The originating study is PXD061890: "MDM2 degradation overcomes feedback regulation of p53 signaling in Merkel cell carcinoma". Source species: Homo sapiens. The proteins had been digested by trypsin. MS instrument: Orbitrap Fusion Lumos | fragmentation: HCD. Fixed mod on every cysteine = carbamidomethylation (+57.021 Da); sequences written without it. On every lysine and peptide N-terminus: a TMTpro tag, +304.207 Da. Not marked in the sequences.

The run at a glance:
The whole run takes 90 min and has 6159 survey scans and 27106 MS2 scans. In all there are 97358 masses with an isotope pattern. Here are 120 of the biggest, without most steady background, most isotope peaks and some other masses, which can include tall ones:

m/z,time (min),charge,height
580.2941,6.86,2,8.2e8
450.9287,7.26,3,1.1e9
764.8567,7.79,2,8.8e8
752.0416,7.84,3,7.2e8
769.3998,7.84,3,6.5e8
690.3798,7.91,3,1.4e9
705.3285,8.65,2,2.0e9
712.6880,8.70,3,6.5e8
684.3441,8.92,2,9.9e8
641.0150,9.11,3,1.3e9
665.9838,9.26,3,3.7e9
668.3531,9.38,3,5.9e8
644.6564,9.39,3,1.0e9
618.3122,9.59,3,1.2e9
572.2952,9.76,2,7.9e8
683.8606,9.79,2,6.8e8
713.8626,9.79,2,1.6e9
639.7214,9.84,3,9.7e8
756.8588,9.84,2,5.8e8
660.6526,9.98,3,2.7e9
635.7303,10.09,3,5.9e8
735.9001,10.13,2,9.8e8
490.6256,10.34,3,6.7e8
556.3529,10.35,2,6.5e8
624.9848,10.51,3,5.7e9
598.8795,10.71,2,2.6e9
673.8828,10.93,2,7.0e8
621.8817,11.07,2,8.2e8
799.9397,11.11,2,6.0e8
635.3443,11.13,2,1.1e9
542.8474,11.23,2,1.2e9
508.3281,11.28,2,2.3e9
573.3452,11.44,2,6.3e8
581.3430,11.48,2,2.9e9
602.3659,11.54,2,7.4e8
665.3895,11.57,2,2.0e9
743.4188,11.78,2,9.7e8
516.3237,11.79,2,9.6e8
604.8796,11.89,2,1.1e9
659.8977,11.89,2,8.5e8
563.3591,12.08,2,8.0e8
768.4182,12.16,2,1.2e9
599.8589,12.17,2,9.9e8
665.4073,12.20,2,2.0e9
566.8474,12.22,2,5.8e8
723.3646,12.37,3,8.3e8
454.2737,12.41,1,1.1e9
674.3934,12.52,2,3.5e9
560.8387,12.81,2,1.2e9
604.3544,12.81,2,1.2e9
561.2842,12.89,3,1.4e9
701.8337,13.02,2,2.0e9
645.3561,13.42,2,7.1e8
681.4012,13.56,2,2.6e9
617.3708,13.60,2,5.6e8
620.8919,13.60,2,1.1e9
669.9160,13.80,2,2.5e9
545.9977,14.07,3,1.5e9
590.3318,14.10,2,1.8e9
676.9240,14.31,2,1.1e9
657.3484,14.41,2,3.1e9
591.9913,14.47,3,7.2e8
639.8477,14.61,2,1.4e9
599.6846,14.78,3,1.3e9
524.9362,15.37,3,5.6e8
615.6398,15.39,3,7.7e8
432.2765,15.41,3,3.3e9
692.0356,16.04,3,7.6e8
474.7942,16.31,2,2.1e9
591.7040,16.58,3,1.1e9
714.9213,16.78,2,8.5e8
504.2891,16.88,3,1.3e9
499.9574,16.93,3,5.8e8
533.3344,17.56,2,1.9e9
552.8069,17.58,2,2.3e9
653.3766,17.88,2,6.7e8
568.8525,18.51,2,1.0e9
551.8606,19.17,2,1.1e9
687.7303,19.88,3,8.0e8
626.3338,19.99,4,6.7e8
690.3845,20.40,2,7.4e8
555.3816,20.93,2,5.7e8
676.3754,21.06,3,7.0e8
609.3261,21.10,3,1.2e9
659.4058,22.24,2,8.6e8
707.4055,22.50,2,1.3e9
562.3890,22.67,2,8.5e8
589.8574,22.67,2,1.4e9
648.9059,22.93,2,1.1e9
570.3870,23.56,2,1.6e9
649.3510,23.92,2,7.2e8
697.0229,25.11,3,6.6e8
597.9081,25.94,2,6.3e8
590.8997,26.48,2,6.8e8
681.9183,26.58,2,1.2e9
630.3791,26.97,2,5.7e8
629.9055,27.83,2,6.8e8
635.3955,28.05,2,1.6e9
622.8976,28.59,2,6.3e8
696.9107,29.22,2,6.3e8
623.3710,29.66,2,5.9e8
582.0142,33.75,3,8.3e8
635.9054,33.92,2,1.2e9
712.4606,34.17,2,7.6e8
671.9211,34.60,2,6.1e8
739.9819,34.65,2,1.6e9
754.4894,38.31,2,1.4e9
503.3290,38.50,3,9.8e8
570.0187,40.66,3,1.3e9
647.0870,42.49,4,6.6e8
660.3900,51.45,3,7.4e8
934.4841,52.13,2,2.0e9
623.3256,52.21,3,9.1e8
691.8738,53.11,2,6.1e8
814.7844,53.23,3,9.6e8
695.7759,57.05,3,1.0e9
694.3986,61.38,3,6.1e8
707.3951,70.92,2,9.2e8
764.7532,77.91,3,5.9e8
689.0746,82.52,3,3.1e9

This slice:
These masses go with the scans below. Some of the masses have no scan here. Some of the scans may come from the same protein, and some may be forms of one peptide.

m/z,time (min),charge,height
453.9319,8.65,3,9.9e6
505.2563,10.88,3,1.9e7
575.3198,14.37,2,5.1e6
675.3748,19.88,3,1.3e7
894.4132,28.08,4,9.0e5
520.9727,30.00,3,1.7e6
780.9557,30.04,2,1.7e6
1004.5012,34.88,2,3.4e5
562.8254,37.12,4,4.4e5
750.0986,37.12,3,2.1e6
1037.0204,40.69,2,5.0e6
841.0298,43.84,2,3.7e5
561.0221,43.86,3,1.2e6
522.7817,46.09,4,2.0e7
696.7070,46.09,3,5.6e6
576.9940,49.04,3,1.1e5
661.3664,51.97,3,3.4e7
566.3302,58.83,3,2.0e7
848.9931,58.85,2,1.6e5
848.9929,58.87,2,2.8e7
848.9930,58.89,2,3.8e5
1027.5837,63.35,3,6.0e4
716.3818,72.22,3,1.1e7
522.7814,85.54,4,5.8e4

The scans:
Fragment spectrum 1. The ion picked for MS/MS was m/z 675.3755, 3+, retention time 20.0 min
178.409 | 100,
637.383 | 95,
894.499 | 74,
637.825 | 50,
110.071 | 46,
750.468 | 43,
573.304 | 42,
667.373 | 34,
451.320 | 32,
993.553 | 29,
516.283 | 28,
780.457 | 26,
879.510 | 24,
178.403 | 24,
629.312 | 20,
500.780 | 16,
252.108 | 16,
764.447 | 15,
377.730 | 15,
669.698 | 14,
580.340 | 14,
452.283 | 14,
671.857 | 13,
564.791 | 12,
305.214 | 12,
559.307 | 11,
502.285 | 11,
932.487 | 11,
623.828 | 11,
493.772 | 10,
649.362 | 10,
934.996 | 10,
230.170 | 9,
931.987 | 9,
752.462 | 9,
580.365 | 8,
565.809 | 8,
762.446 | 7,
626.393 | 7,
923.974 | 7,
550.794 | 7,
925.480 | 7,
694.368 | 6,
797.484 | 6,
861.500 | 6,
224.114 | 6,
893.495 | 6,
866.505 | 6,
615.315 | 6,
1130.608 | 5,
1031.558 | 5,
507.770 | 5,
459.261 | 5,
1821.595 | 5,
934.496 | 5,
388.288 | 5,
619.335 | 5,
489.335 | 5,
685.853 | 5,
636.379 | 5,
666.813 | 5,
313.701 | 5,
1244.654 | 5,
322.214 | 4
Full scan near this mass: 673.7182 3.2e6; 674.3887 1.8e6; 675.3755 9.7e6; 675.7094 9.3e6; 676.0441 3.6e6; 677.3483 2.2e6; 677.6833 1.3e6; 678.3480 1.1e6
Labelled peaks:
y1 451.320
y2 580.365
y3 637.383
y4 750.468
y5 879.510
y6 993.553
y7 1130.608
y7++ 565.809
y8 1244.654
b1 452.283
b2 580.340
b3 667.373
b4 780.457
b5 894.499
b6 1031.558
b6++ 516.283
b7++ 573.304
b8++ 637.825
b9++ 694.368
y5-H2O 861.500
b3-H2O 649.362
b4-H2O 762.446
b6-NH3++ 507.770
b7-NH3++ 564.791
b8-NH3++ 629.312
b9-NH3++ 685.853
a4 752.462
a5 866.505
parent-NH3+++ 669.698
internal-NH-CO 224.114
internal-NH 252.108
H immonium 110.071
whole tag 305.214
Peptide matches:
#1 FQSINHNEIGEK - very high, 99%
Source protein: Very large A-kinase anchor protein (CRYBG3, Q68DQ2)

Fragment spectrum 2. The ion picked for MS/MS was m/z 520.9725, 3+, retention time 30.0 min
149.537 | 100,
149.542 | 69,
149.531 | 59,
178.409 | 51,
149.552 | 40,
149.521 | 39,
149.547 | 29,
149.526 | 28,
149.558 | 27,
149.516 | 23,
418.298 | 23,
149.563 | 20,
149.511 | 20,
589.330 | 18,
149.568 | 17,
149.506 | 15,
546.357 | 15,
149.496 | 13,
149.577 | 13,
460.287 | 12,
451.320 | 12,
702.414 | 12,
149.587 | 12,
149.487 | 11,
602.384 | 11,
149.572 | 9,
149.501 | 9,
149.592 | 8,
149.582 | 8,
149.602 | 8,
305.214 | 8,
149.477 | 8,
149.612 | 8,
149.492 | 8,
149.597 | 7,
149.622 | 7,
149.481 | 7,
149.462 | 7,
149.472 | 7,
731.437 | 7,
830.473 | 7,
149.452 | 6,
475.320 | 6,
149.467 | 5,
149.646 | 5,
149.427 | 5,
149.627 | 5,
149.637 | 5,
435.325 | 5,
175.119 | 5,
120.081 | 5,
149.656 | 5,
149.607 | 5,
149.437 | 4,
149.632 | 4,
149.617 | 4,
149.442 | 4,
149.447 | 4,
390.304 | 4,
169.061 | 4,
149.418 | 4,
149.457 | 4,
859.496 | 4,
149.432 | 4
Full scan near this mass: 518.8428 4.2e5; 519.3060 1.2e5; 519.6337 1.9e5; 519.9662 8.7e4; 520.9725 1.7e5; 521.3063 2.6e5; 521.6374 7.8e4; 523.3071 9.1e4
Labelled peaks:
y1 175.119
y4 460.287
y5 589.330
y6 702.414
y7 830.473
b1 418.298
b2 546.357
b4 731.437
b5 859.496
a1 390.304
whole tag 305.214
Peptide matches:
#1 LQGQQLEALTR - high, 90%
Source protein: Pleckstrin homology-like domain family B member 3 (PHLDB3, Q6NSJ2)

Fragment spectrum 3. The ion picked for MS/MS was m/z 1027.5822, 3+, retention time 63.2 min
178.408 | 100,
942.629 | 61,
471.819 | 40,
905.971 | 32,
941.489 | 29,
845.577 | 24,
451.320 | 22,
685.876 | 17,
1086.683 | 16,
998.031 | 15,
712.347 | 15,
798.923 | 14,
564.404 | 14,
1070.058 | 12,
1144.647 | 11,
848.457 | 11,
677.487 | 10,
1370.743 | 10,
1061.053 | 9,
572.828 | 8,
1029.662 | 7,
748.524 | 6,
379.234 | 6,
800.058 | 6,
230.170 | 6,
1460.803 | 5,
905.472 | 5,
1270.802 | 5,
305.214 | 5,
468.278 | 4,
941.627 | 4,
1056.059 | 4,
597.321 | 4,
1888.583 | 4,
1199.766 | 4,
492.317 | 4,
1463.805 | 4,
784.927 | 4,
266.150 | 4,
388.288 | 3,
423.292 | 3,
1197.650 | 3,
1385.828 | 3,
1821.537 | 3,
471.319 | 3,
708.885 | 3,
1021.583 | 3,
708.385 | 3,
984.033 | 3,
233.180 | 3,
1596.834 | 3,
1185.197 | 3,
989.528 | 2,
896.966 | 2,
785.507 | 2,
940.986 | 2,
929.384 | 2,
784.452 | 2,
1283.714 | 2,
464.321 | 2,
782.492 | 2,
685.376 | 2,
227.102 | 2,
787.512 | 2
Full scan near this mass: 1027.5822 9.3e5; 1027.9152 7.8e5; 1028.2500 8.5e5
Labelled peaks:
y1 451.320
y2 564.404
y3 677.487
y4 748.524
y5 845.577
y5++ 423.292
y6 942.629
y6++ 471.819
y7 1029.662
y8 1086.683
y9 1199.766
y10 1270.802
y11 1385.828
y17++ 1185.197
b1 468.278
b2 597.321
b3 712.347
b4 1144.647
b4++ 572.828
b6 1370.743
b6++ 685.876
b8 1596.834
b8++ 798.923
b9++ 848.457
b10++ 905.971
b11++ 941.489
b12++ 998.031
b14++ 1070.058
b10-H2O++ 896.966
b14-H2O++ 1061.053
parent-H2O+++ 1021.583
internal-PE 227.102
internal-PPA 266.150
internal-PPAL 379.234
internal-PPALL 492.317
whole tag 305.214
Peptide matches:
#1 YEDKPEPEVDALGSPPALLK - very high, 99%
Source protein: Very large A-kinase anchor protein (CRYBG3, Q68DQ2)

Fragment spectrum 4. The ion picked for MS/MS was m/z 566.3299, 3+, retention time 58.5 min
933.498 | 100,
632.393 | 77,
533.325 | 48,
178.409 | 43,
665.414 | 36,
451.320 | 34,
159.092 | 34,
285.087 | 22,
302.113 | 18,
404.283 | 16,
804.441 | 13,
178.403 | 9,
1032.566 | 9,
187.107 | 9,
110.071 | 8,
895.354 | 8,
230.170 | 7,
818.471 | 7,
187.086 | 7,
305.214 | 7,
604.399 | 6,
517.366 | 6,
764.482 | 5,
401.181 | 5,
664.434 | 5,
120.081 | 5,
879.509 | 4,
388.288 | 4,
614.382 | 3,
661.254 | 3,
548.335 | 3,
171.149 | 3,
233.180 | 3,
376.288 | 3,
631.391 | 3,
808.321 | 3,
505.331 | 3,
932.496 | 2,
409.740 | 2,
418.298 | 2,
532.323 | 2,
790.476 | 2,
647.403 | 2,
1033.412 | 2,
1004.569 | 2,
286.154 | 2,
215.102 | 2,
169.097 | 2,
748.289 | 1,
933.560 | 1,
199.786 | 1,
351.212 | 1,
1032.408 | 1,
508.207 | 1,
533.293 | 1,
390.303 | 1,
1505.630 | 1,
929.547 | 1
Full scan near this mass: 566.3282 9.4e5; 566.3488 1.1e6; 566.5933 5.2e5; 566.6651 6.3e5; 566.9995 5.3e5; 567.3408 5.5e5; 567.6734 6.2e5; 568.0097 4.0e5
Labelled peaks:
y1 451.320
y3 665.414
y4 764.482
y5 879.509
y6++ 533.293
b1 404.283
b2 533.325
b3 632.393
b4 818.471
b5 933.498
b6 1032.566
y2-H2O 548.335
y3-H2O 647.403
b3-H2O 614.382
a1 376.288
a2 505.331
a3 604.399
a4 790.476
a6 1004.569
internal-DV-CO 187.107
internal-DV 215.102
internal-VW 286.154
internal-WD 302.113
internal-VWD 401.181
W immonium 159.092
whole tag 305.214
Peptide matches:
#1 VEVWDVVDK - very high, 99%
Source protein: Rab-like protein 6 (RABL6, Q3YEC7)

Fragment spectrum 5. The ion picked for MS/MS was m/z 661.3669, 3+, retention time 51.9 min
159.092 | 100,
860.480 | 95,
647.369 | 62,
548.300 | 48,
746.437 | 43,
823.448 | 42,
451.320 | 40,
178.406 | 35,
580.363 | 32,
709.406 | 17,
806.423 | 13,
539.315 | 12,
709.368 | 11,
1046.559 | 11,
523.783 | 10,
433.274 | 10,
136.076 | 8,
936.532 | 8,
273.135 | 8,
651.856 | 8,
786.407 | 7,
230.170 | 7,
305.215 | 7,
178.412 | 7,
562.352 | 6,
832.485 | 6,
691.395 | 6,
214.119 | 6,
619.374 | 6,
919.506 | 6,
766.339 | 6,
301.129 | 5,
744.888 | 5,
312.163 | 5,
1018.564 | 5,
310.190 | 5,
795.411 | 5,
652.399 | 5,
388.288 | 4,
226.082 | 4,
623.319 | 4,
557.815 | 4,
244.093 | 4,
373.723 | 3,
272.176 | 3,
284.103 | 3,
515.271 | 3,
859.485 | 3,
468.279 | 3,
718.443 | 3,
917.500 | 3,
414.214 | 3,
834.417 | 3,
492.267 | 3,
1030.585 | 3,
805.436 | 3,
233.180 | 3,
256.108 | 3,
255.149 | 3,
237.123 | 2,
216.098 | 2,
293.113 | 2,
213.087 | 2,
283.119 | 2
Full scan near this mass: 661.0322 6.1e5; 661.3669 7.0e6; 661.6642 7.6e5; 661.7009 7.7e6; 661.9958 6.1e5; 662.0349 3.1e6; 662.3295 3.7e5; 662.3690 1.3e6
Labelled peaks:
y1 451.320
y2 580.363
y3 709.406
y4 823.448
y5 936.532
b1 433.274
b2 548.300
b3 647.369
b4 746.437
b5 860.480
b6 1046.559
y2-H2O 562.352
y3-H2O 691.395
y4-H2O 805.436
y4-NH3 806.423
y5-NH3 919.506
a3 619.374
a4 718.443
a5 832.485
a6 1018.564
internal-VN 214.119
internal-NE-CO 216.098
internal-NE-H2O 226.082
internal-NE 244.093
internal-NW-CO 273.135
internal-NW 301.129
internal-NWL 414.214
W immonium 159.092
whole tag 305.215
Peptide matches:
#1 QDVVNWLNEEK - very high, 99%
Source protein: Serine/threonine-protein phosphatase 6 regulatory subunit 1 (PPP6R1, Q9UPN7)

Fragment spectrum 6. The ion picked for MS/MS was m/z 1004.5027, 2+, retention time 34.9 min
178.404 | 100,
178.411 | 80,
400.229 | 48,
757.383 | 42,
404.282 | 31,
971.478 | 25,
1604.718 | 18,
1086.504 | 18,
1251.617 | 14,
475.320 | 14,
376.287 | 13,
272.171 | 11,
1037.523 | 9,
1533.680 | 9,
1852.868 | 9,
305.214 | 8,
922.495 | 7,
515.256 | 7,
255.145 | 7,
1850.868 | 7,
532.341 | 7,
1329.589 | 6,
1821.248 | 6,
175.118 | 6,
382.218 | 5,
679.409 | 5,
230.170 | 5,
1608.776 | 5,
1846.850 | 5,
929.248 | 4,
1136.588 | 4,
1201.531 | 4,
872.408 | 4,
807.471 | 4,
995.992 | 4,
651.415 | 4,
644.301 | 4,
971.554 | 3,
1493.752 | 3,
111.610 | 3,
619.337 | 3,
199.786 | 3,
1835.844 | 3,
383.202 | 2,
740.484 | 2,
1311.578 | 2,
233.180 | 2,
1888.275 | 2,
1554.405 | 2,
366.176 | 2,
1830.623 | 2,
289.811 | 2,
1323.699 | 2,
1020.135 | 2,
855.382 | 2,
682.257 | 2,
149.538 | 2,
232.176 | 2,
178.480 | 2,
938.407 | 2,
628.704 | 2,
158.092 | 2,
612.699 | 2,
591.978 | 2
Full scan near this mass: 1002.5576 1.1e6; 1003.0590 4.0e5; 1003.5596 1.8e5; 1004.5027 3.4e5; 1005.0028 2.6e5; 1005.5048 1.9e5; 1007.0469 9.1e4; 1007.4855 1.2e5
Labelled peaks:
y1 175.118
y2 272.171
y3 400.229
y4 515.256
y5 644.301
y6 757.383
y7 872.408
y8 971.478
y9 1086.504
y10 1201.531
y11 1329.589
y13 1533.680
y14 1604.718
b1 404.282
b2 475.320
b3 532.341
b4 679.409
b5 807.471
b6 922.495
b7 1037.523
b8 1136.588
b9 1251.617
b11 1493.752
b12 1608.776
y1-NH3 158.092
y2-NH3 255.145
y3-H2O 382.218
y3-NH3 383.202
y7-NH3 855.382
y11-H2O 1311.578
a1 376.287
a4 651.415
parent-NH3++ 995.992
whole tag 305.214
Peptide matches:
#1 VAGFQDDVDLEDQPR - very high, 99%
Source protein: Rab-like protein 6 (RABL6, Q3YEC7)

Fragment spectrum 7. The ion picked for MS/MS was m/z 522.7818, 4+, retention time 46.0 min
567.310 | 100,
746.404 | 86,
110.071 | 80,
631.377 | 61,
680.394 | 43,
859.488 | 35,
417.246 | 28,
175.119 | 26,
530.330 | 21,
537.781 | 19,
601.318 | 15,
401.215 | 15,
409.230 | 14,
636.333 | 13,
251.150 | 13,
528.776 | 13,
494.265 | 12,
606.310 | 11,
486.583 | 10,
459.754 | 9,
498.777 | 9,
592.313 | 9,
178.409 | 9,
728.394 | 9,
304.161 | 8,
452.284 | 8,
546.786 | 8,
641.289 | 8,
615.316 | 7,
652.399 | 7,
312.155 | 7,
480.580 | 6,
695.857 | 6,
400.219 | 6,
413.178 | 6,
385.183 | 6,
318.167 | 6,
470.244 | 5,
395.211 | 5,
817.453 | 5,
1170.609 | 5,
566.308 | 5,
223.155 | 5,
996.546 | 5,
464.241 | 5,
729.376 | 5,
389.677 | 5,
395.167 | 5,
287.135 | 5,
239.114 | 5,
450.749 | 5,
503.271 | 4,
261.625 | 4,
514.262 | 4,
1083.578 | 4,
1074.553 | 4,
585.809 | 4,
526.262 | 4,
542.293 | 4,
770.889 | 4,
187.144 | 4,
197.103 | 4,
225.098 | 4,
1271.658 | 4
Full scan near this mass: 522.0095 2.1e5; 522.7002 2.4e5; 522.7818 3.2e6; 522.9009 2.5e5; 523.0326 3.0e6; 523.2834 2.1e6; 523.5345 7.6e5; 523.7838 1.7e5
Labelled peaks:
y1 175.119
y2 304.161
y3 417.246
y4 530.330
y5 631.377
y6 746.404
y7 859.488
y8 996.546
y8++ 498.777
y9 1083.578
y9++ 542.293
y10 1170.609
y10++ 585.809
y11 1271.658
y11++ 636.333
y12+++ 470.244
b1 452.284
b2 567.310
b3 680.394
b4 817.453
b4++ 409.230
b5++ 459.754
b6++ 503.271
b7++ 546.786
b8++ 615.316
b10++ 729.376
b10+++ 486.583
y2-NH3 287.135
y3-NH3 400.219
y6-H2O 728.394
y12-H2O++ 695.857
b5-H2O++ 450.749
b6-H2O++ 494.265
b7-H2O 1074.553
b7-H2O++ 537.781
b8-H2O++ 606.310
b11-H2O++ 770.889
a3 652.399
internal-SH-CO 197.103
internal-LH-CO 223.155
internal-SH 225.098
internal-HT 239.114
internal-LH 251.150
internal-HTSS 413.178
H immonium 110.071
Peptide matches:
#1 FDLHTSSHLDTLLER - very high, 99%
Source protein: Serine/threonine-protein phosphatase 6 regulatory subunit 1 (PPP6R1, Q9UPN7)

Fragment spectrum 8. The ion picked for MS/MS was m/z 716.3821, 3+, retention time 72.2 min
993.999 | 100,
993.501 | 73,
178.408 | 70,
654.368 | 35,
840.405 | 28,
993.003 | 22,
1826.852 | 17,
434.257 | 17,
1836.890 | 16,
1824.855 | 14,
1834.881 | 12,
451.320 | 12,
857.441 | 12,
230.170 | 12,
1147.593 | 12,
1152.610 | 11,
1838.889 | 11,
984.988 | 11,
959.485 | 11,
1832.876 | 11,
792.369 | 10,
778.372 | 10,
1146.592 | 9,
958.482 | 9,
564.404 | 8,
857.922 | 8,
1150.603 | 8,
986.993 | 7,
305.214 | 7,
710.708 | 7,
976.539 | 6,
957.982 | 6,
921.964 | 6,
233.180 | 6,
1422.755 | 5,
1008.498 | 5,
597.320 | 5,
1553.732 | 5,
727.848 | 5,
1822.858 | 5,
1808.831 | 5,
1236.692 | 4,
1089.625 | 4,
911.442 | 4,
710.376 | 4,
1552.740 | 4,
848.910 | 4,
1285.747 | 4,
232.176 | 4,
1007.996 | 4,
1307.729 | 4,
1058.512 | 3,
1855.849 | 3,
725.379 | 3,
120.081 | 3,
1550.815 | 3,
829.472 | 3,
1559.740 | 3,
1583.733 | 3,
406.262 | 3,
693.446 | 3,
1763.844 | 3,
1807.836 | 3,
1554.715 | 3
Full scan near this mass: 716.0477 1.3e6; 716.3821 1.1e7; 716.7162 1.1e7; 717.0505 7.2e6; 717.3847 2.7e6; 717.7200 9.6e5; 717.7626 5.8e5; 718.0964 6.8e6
Labelled peaks:
y1 451.320
y2 564.404
y3 693.446
y11 1550.815
y12++ 857.441
b1 434.257
b2 597.320
b11 1583.733
a1 406.262
parent-H2O+++ 710.376
parent-NH3+++ 710.708
whole tag 305.214
Peptide matches:
#1 EYEQSESSLPELK - high, 90%
Source protein: 5'-3' DNA helicase ZGRF1 (ZGRF1, Q86YA3)

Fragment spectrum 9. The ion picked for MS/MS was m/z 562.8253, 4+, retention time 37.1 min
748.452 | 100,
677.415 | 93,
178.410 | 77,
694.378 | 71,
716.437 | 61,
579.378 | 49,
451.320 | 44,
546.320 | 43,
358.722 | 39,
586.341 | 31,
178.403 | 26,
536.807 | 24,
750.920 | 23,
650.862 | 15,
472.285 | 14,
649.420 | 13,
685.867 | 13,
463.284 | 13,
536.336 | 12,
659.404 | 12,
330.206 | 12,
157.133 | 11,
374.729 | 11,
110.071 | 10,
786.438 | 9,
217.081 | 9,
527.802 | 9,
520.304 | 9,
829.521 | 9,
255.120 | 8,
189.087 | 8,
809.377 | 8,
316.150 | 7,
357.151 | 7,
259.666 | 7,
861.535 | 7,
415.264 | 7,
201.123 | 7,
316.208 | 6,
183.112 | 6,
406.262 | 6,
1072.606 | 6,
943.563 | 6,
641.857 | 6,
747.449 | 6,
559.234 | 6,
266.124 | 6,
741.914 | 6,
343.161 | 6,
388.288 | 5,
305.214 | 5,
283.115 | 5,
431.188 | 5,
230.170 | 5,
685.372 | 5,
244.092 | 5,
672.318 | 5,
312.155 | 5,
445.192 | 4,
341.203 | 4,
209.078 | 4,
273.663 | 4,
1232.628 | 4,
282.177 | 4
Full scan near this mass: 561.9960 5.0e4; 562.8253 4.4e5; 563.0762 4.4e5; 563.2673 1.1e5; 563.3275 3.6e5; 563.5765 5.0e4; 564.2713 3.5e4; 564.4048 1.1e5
Labelled peaks:
y1 451.320
y2 579.378
y3 716.437
y3++ 358.722
y4 829.521
y4++ 415.264
y5 943.563
y5++ 472.285
y6 1072.606
y6++ 536.807
y7++ 586.341
y8++ 650.862
y9++ 694.378
y10++ 750.920
y11++ 786.438
b1 406.262
b2 463.284
b4 677.415
b5 748.452
b6 861.535
y6-H2O++ 527.802
y8-H2O++ 641.857
y9-H2O++ 685.372
y9-NH3++ 685.867
y10-H2O++ 741.914
b3-H2O 546.320
b4-H2O 659.404
a3 536.336
a4 649.420
internal-LS-H2O 183.112
internal-SE-CO 189.087
internal-LS 201.123
internal-SE 217.081
internal-EN 244.092
internal-HQ 266.124
internal-SEV 316.150
internal-VEN 343.161
internal-SEVE 445.192
H immonium 110.071
whole tag 305.214
Peptide matches:
#1 TGTIALSEVENIHQK - very high, 99%
Source protein: Very large A-kinase anchor protein (CRYBG3, Q68DQ2)

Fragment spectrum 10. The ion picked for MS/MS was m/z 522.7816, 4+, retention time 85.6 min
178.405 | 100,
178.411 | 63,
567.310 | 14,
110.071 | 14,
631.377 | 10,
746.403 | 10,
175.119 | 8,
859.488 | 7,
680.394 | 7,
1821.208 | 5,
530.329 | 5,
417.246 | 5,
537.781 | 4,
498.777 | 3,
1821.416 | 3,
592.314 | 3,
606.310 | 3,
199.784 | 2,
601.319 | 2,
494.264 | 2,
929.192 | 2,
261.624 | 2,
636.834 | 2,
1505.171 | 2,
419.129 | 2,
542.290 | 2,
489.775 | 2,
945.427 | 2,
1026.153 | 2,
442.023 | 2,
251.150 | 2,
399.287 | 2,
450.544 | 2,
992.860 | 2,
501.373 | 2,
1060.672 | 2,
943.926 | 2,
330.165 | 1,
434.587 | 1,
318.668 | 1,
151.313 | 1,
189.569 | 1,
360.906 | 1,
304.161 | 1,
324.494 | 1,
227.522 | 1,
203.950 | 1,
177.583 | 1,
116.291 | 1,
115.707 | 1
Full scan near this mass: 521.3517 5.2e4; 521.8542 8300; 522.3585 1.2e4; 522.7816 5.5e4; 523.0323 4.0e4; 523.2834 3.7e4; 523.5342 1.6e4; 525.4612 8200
Same precursor as scan 7, but 40 min later. Shared peaks include that scan's y2, y3, y4, y5, y6, y7, y8++ and y9++.
Labelled peaks:
y1 175.119
y2 304.161
y3 417.246
y4 530.329
y5 631.377
y6 746.403
y7 859.488
y8++ 498.777
y9++ 542.290
b2 567.310
b3 680.394
y8-H2O++ 489.775
b6-H2O++ 494.264
b7-H2O++ 537.781
b8-H2O++ 606.310
internal-LDT 330.165
H immonium 110.071
Peptide matches:
#1 FDLHTSSHLDTLLER - very high, 99%
Source protein: Serine/threonine-protein phosphatase 6 regulatory subunit 1 (PPP6R1, Q9UPN7)

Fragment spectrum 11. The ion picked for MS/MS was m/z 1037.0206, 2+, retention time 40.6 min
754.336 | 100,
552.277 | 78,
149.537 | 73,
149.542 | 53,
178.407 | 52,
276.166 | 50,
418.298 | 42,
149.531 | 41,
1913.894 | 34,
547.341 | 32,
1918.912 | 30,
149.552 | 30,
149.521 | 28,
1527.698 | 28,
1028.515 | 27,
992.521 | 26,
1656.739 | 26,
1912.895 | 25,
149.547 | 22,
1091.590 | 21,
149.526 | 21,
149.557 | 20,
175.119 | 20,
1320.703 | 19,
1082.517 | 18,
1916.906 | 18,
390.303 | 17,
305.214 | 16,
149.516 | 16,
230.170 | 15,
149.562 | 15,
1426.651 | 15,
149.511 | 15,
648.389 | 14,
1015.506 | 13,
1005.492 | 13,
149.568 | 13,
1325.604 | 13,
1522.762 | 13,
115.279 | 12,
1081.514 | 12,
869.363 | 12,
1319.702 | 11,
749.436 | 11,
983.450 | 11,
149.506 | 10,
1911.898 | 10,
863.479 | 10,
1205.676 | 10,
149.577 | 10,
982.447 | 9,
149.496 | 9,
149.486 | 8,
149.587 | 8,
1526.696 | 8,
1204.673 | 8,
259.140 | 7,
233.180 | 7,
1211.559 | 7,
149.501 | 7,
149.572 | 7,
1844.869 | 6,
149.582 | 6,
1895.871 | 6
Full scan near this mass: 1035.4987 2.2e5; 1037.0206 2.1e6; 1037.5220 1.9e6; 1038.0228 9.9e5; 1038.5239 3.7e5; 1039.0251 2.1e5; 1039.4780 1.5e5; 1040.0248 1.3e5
Labelled peaks:
y1 175.119
y2 276.166
y4 552.277
y6 754.336
y7 869.363
y8 982.447
y9 1081.514
y13 1526.696
b1 418.298
b2 547.341
b3 648.389
b4 749.436
b5 863.479
b6 992.521
b7 1091.590
b8 1204.673
b9 1319.702
y2-NH3 259.140
a1 390.303
parent-NH3++ 1028.515
whole tag 305.214
y8 isotope 983.450
b8 isotope 1205.676
Peptide matches:
#1 LETTNEVIDSDFETR - very high, 99%
Source protein: C-type lectin domain family 18 member A (CLEC18A, A5D8T8) (or a close relative)

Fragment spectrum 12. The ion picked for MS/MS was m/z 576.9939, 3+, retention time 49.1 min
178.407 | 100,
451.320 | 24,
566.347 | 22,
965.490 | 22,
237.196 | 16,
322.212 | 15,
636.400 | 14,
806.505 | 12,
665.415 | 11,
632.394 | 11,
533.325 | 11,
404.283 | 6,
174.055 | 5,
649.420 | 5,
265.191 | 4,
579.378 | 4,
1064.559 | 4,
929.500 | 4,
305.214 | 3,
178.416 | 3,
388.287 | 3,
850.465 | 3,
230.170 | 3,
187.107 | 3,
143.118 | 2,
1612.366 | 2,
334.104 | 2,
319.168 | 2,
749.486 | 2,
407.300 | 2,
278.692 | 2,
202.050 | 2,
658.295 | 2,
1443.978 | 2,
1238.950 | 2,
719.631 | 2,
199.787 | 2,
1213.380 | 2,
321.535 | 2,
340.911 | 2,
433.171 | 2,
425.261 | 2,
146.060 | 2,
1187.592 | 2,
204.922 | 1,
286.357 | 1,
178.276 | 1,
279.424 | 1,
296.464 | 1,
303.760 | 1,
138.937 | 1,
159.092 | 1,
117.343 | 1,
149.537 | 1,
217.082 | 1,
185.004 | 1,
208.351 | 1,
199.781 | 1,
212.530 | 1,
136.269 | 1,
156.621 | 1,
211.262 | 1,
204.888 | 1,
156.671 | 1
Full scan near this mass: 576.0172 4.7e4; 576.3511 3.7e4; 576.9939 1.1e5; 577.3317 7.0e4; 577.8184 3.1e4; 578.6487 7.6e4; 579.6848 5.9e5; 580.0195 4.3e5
Against scan 4, the neutral mass is about 31.99 Da heavier. The peaks in common include that scan's b1, b2, b3, y1 and y3. Shifted by that mass: that scan's b4 to 850.465, b5 to 965.490, b6 to 1064.559.
Labelled peaks:
y1 451.320
y2 566.347
y3 665.415
b1 404.283
b2 533.325
b3 632.394
b4 850.465
b5 965.490
b6 1064.559
internal-VW(diox)D 433.171
W immonium 159.092
whole tag 305.214
Peptide matches:
#1 VEVW(diox)DVVDK - high, 90%
Source protein: Rab-like protein 6 (RABL6, Q3YEC7)

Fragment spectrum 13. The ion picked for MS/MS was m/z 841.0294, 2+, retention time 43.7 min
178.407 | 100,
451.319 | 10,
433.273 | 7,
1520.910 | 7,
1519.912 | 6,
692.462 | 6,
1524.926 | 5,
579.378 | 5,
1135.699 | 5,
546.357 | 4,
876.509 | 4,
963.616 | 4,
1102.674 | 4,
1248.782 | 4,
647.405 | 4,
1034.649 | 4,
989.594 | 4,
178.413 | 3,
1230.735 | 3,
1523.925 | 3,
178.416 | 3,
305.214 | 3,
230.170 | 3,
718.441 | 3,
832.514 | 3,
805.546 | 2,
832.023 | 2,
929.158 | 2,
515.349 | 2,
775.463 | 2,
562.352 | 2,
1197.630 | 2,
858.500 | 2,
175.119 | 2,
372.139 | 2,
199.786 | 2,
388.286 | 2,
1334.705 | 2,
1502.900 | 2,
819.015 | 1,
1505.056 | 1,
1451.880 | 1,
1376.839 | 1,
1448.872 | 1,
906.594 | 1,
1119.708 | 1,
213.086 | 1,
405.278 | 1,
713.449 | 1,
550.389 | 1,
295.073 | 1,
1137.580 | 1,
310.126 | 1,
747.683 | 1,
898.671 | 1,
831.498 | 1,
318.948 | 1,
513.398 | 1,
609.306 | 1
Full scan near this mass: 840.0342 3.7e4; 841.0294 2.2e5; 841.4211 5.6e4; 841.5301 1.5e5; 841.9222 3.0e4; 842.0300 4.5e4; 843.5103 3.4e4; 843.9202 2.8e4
Labelled peaks:
y1 451.319
y2 579.378
y3 692.462
y4 805.546
y5 906.594
y6 963.616
y7 1034.649
y8 1135.699
y9 1248.782
b1 433.273
b2 546.357
b3 647.405
b4 718.441
b5 775.463
b6 876.509
b7 989.594
b8 1102.674
b9 1230.735
y2-NH3 562.352
b6-H2O 858.500
a1 405.278
parent-H2O++ 832.023
parent-NH3++ 832.514
whole tag 305.214
Peptide matches:
#1 QLTAGTLLQK - very high, 99%
Source protein: E3 SUMO-protein ligase PIAS3 (PIAS3, Q9Y6X2)

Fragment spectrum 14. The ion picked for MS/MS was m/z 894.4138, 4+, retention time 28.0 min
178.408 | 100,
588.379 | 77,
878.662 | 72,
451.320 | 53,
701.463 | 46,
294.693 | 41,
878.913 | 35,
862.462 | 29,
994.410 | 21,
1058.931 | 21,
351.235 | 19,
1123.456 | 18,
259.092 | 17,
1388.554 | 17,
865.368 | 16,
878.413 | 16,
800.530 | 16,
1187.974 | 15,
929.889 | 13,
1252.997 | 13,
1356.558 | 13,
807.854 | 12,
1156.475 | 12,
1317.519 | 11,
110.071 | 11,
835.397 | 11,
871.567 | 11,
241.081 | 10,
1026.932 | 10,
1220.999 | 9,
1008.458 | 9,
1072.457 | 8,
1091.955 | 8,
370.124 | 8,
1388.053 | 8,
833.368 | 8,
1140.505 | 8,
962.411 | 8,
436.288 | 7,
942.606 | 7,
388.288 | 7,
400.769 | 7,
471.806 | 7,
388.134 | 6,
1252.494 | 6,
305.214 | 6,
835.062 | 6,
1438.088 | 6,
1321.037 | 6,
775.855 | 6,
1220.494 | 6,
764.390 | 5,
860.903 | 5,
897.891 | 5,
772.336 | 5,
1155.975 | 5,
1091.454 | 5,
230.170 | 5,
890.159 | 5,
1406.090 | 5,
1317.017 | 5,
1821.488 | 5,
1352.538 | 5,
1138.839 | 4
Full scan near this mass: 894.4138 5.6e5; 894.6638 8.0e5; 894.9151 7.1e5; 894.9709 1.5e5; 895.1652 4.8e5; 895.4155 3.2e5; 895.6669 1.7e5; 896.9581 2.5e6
Labelled peaks:
y1 451.320
y2 588.379
y2++ 294.693
y3 701.463
y3++ 351.235
y4 800.530
y4++ 400.769
y5 871.567
y5++ 436.288
y6 942.606
y6++ 471.806
y19+++ 835.062
b6 1072.457
b10++ 772.336
b11++ 807.854
b12++ 865.368
b13++ 929.889
b14++ 994.410
b15++ 1058.931
b16++ 1123.456
b17++ 1187.974
b18++ 1252.494
b19++ 1317.017
b20++ 1352.538
b21++ 1388.053
b4-CH4SO 764.390
b6-CH4SO 1008.458
parent-CH4SO++++ 878.413
parent-NH3++++ 890.159
internal-EE-H2O 241.081
internal-EE 259.092
internal-EEE-H2O 370.124
internal-EEE 388.134
H immonium 110.071
whole tag 305.214
y19+++ isotope 835.397
b18++ isotope 1252.997
b19++ isotope 1317.519
b21++ isotope 1388.554
Peptide matches:
#1 M(ox)NFDEDDREAADEEEEEEEAAVLHK - very high, 99%
Source protein: Very large A-kinase anchor protein (CRYBG3, Q68DQ2)

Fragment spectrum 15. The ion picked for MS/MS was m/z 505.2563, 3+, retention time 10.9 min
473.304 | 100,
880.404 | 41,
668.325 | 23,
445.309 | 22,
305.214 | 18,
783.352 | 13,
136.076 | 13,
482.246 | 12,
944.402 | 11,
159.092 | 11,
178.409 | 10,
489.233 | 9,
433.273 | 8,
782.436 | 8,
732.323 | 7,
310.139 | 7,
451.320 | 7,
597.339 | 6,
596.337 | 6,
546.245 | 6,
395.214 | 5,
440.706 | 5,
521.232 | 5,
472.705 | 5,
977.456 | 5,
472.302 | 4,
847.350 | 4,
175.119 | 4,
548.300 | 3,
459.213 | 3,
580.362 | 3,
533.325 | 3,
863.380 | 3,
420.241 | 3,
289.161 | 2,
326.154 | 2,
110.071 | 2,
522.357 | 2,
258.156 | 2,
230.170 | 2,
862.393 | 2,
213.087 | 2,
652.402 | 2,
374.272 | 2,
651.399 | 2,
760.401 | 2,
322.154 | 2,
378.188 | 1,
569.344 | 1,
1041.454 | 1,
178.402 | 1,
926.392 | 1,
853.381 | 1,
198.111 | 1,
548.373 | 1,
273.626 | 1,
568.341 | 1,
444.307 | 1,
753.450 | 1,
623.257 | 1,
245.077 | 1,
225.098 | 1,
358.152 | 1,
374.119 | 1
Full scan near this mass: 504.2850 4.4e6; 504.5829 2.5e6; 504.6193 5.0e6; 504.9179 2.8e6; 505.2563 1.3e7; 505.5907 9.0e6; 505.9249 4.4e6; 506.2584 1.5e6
Labelled peaks:
y1 175.119
y2 322.154
y3 459.213
y4 546.245
y4++ 273.626
y5 732.323
y6 847.350
y7 944.402
y7++ 472.705
y8 1041.454
y8++ 521.232
b2 473.304
b5 782.436
y2-CH4SO 258.156
y3-CH4SO 395.214
y4-CH4SO 482.246
y5-CH4SO 668.325
y5-NH3++ 358.152
y6-CH4SO 783.352
y7-CH4SO 880.404
y7-H2O 926.392
y7-CH4SO++ 440.706
y8-CH4SO 977.456
y8-CH4SO++ 489.233
a1 374.272
a2 445.309
internal-PD 213.087
internal-SH 225.098
internal-PPD 310.139
internal-PDWSH 623.257
H immonium 110.071
W immonium 159.092
whole tag 305.214
Peptide matches:
#1 PAPPDWSHM(ox)R - very high, 99%
Source protein: HIRA-interacting protein 3 (HIRIP3, Q9BW71)

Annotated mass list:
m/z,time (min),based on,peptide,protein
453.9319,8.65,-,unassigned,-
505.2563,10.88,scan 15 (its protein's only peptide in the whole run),PAPPDWSHM(ox)R,HIRIP3 (rests on one peptide)
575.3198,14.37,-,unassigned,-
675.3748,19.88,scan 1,FQSINHNEIGEK,CRYBG3
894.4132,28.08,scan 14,M(ox)NFDEDDREAADEEEEEEEAAVLHK,CRYBG3
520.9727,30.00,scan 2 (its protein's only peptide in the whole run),LQGQQLEALTR,PHLDB3 (rests on one peptide)
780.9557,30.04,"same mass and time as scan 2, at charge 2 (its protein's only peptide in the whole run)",LQGQQLEALTR,PHLDB3 (rests on one peptide)
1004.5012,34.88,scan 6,VAGFQDDVDLEDQPR,RABL6
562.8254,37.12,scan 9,TGTIALSEVENIHQK,CRYBG3
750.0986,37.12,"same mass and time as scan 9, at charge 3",TGTIALSEVENIHQK,CRYBG3
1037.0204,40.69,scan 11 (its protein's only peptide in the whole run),LETTNEVIDSDFETR,CLEC18A (or a close relative) (rests on one peptide)
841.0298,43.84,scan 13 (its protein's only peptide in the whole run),QLTAGTLLQK,PIAS3 (rests on one peptide)
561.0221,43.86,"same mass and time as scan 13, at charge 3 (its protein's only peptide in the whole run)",QLTAGTLLQK,PIAS3 (rests on one peptide)
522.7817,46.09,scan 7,FDLHTSSHLDTLLER,PPP6R1
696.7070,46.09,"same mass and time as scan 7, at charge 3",FDLHTSSHLDTLLER,PPP6R1
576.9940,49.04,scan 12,VEVW(diox)DVVDK,RABL6
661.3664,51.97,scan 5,QDVVNWLNEEK,PPP6R1
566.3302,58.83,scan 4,VEVWDVVDK,RABL6
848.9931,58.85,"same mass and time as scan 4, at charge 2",VEVWDVVDK,RABL6
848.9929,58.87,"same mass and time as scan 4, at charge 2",VEVWDVVDK,RABL6
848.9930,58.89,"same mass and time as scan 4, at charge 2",VEVWDVVDK,RABL6
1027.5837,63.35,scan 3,YEDKPEPEVDALGSPPALLK,CRYBG3
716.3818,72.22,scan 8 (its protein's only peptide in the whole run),EYEQSESSLPELK,ZGRF1 (rests on one peptide)
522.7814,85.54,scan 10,FDLHTSSHLDTLLER,PPP6R1

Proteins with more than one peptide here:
- Scans 1, 3, 9 and 14: 4 peptides of Very large A-kinase anchor protein (CRYBG3, Q68DQ2). These scans cover residues 886-897, 918-937, 1682-1696 and 2136-2160 of its 2970 residues.
- Scans 4, 6 and 12: 2 peptides of Rab-like protein 6 (RABL6, Q3YEC7). These scans cover residues 96-104 and 438-452 of its 729 residues.
- Scans 5, 7 and 10: 2 peptides of Serine/threonine-protein phosphatase 6 regulatory subunit 1 (PPP6R1, Q9UPN7). These scans cover residues 5-19 and 180-190 of its 881 residues.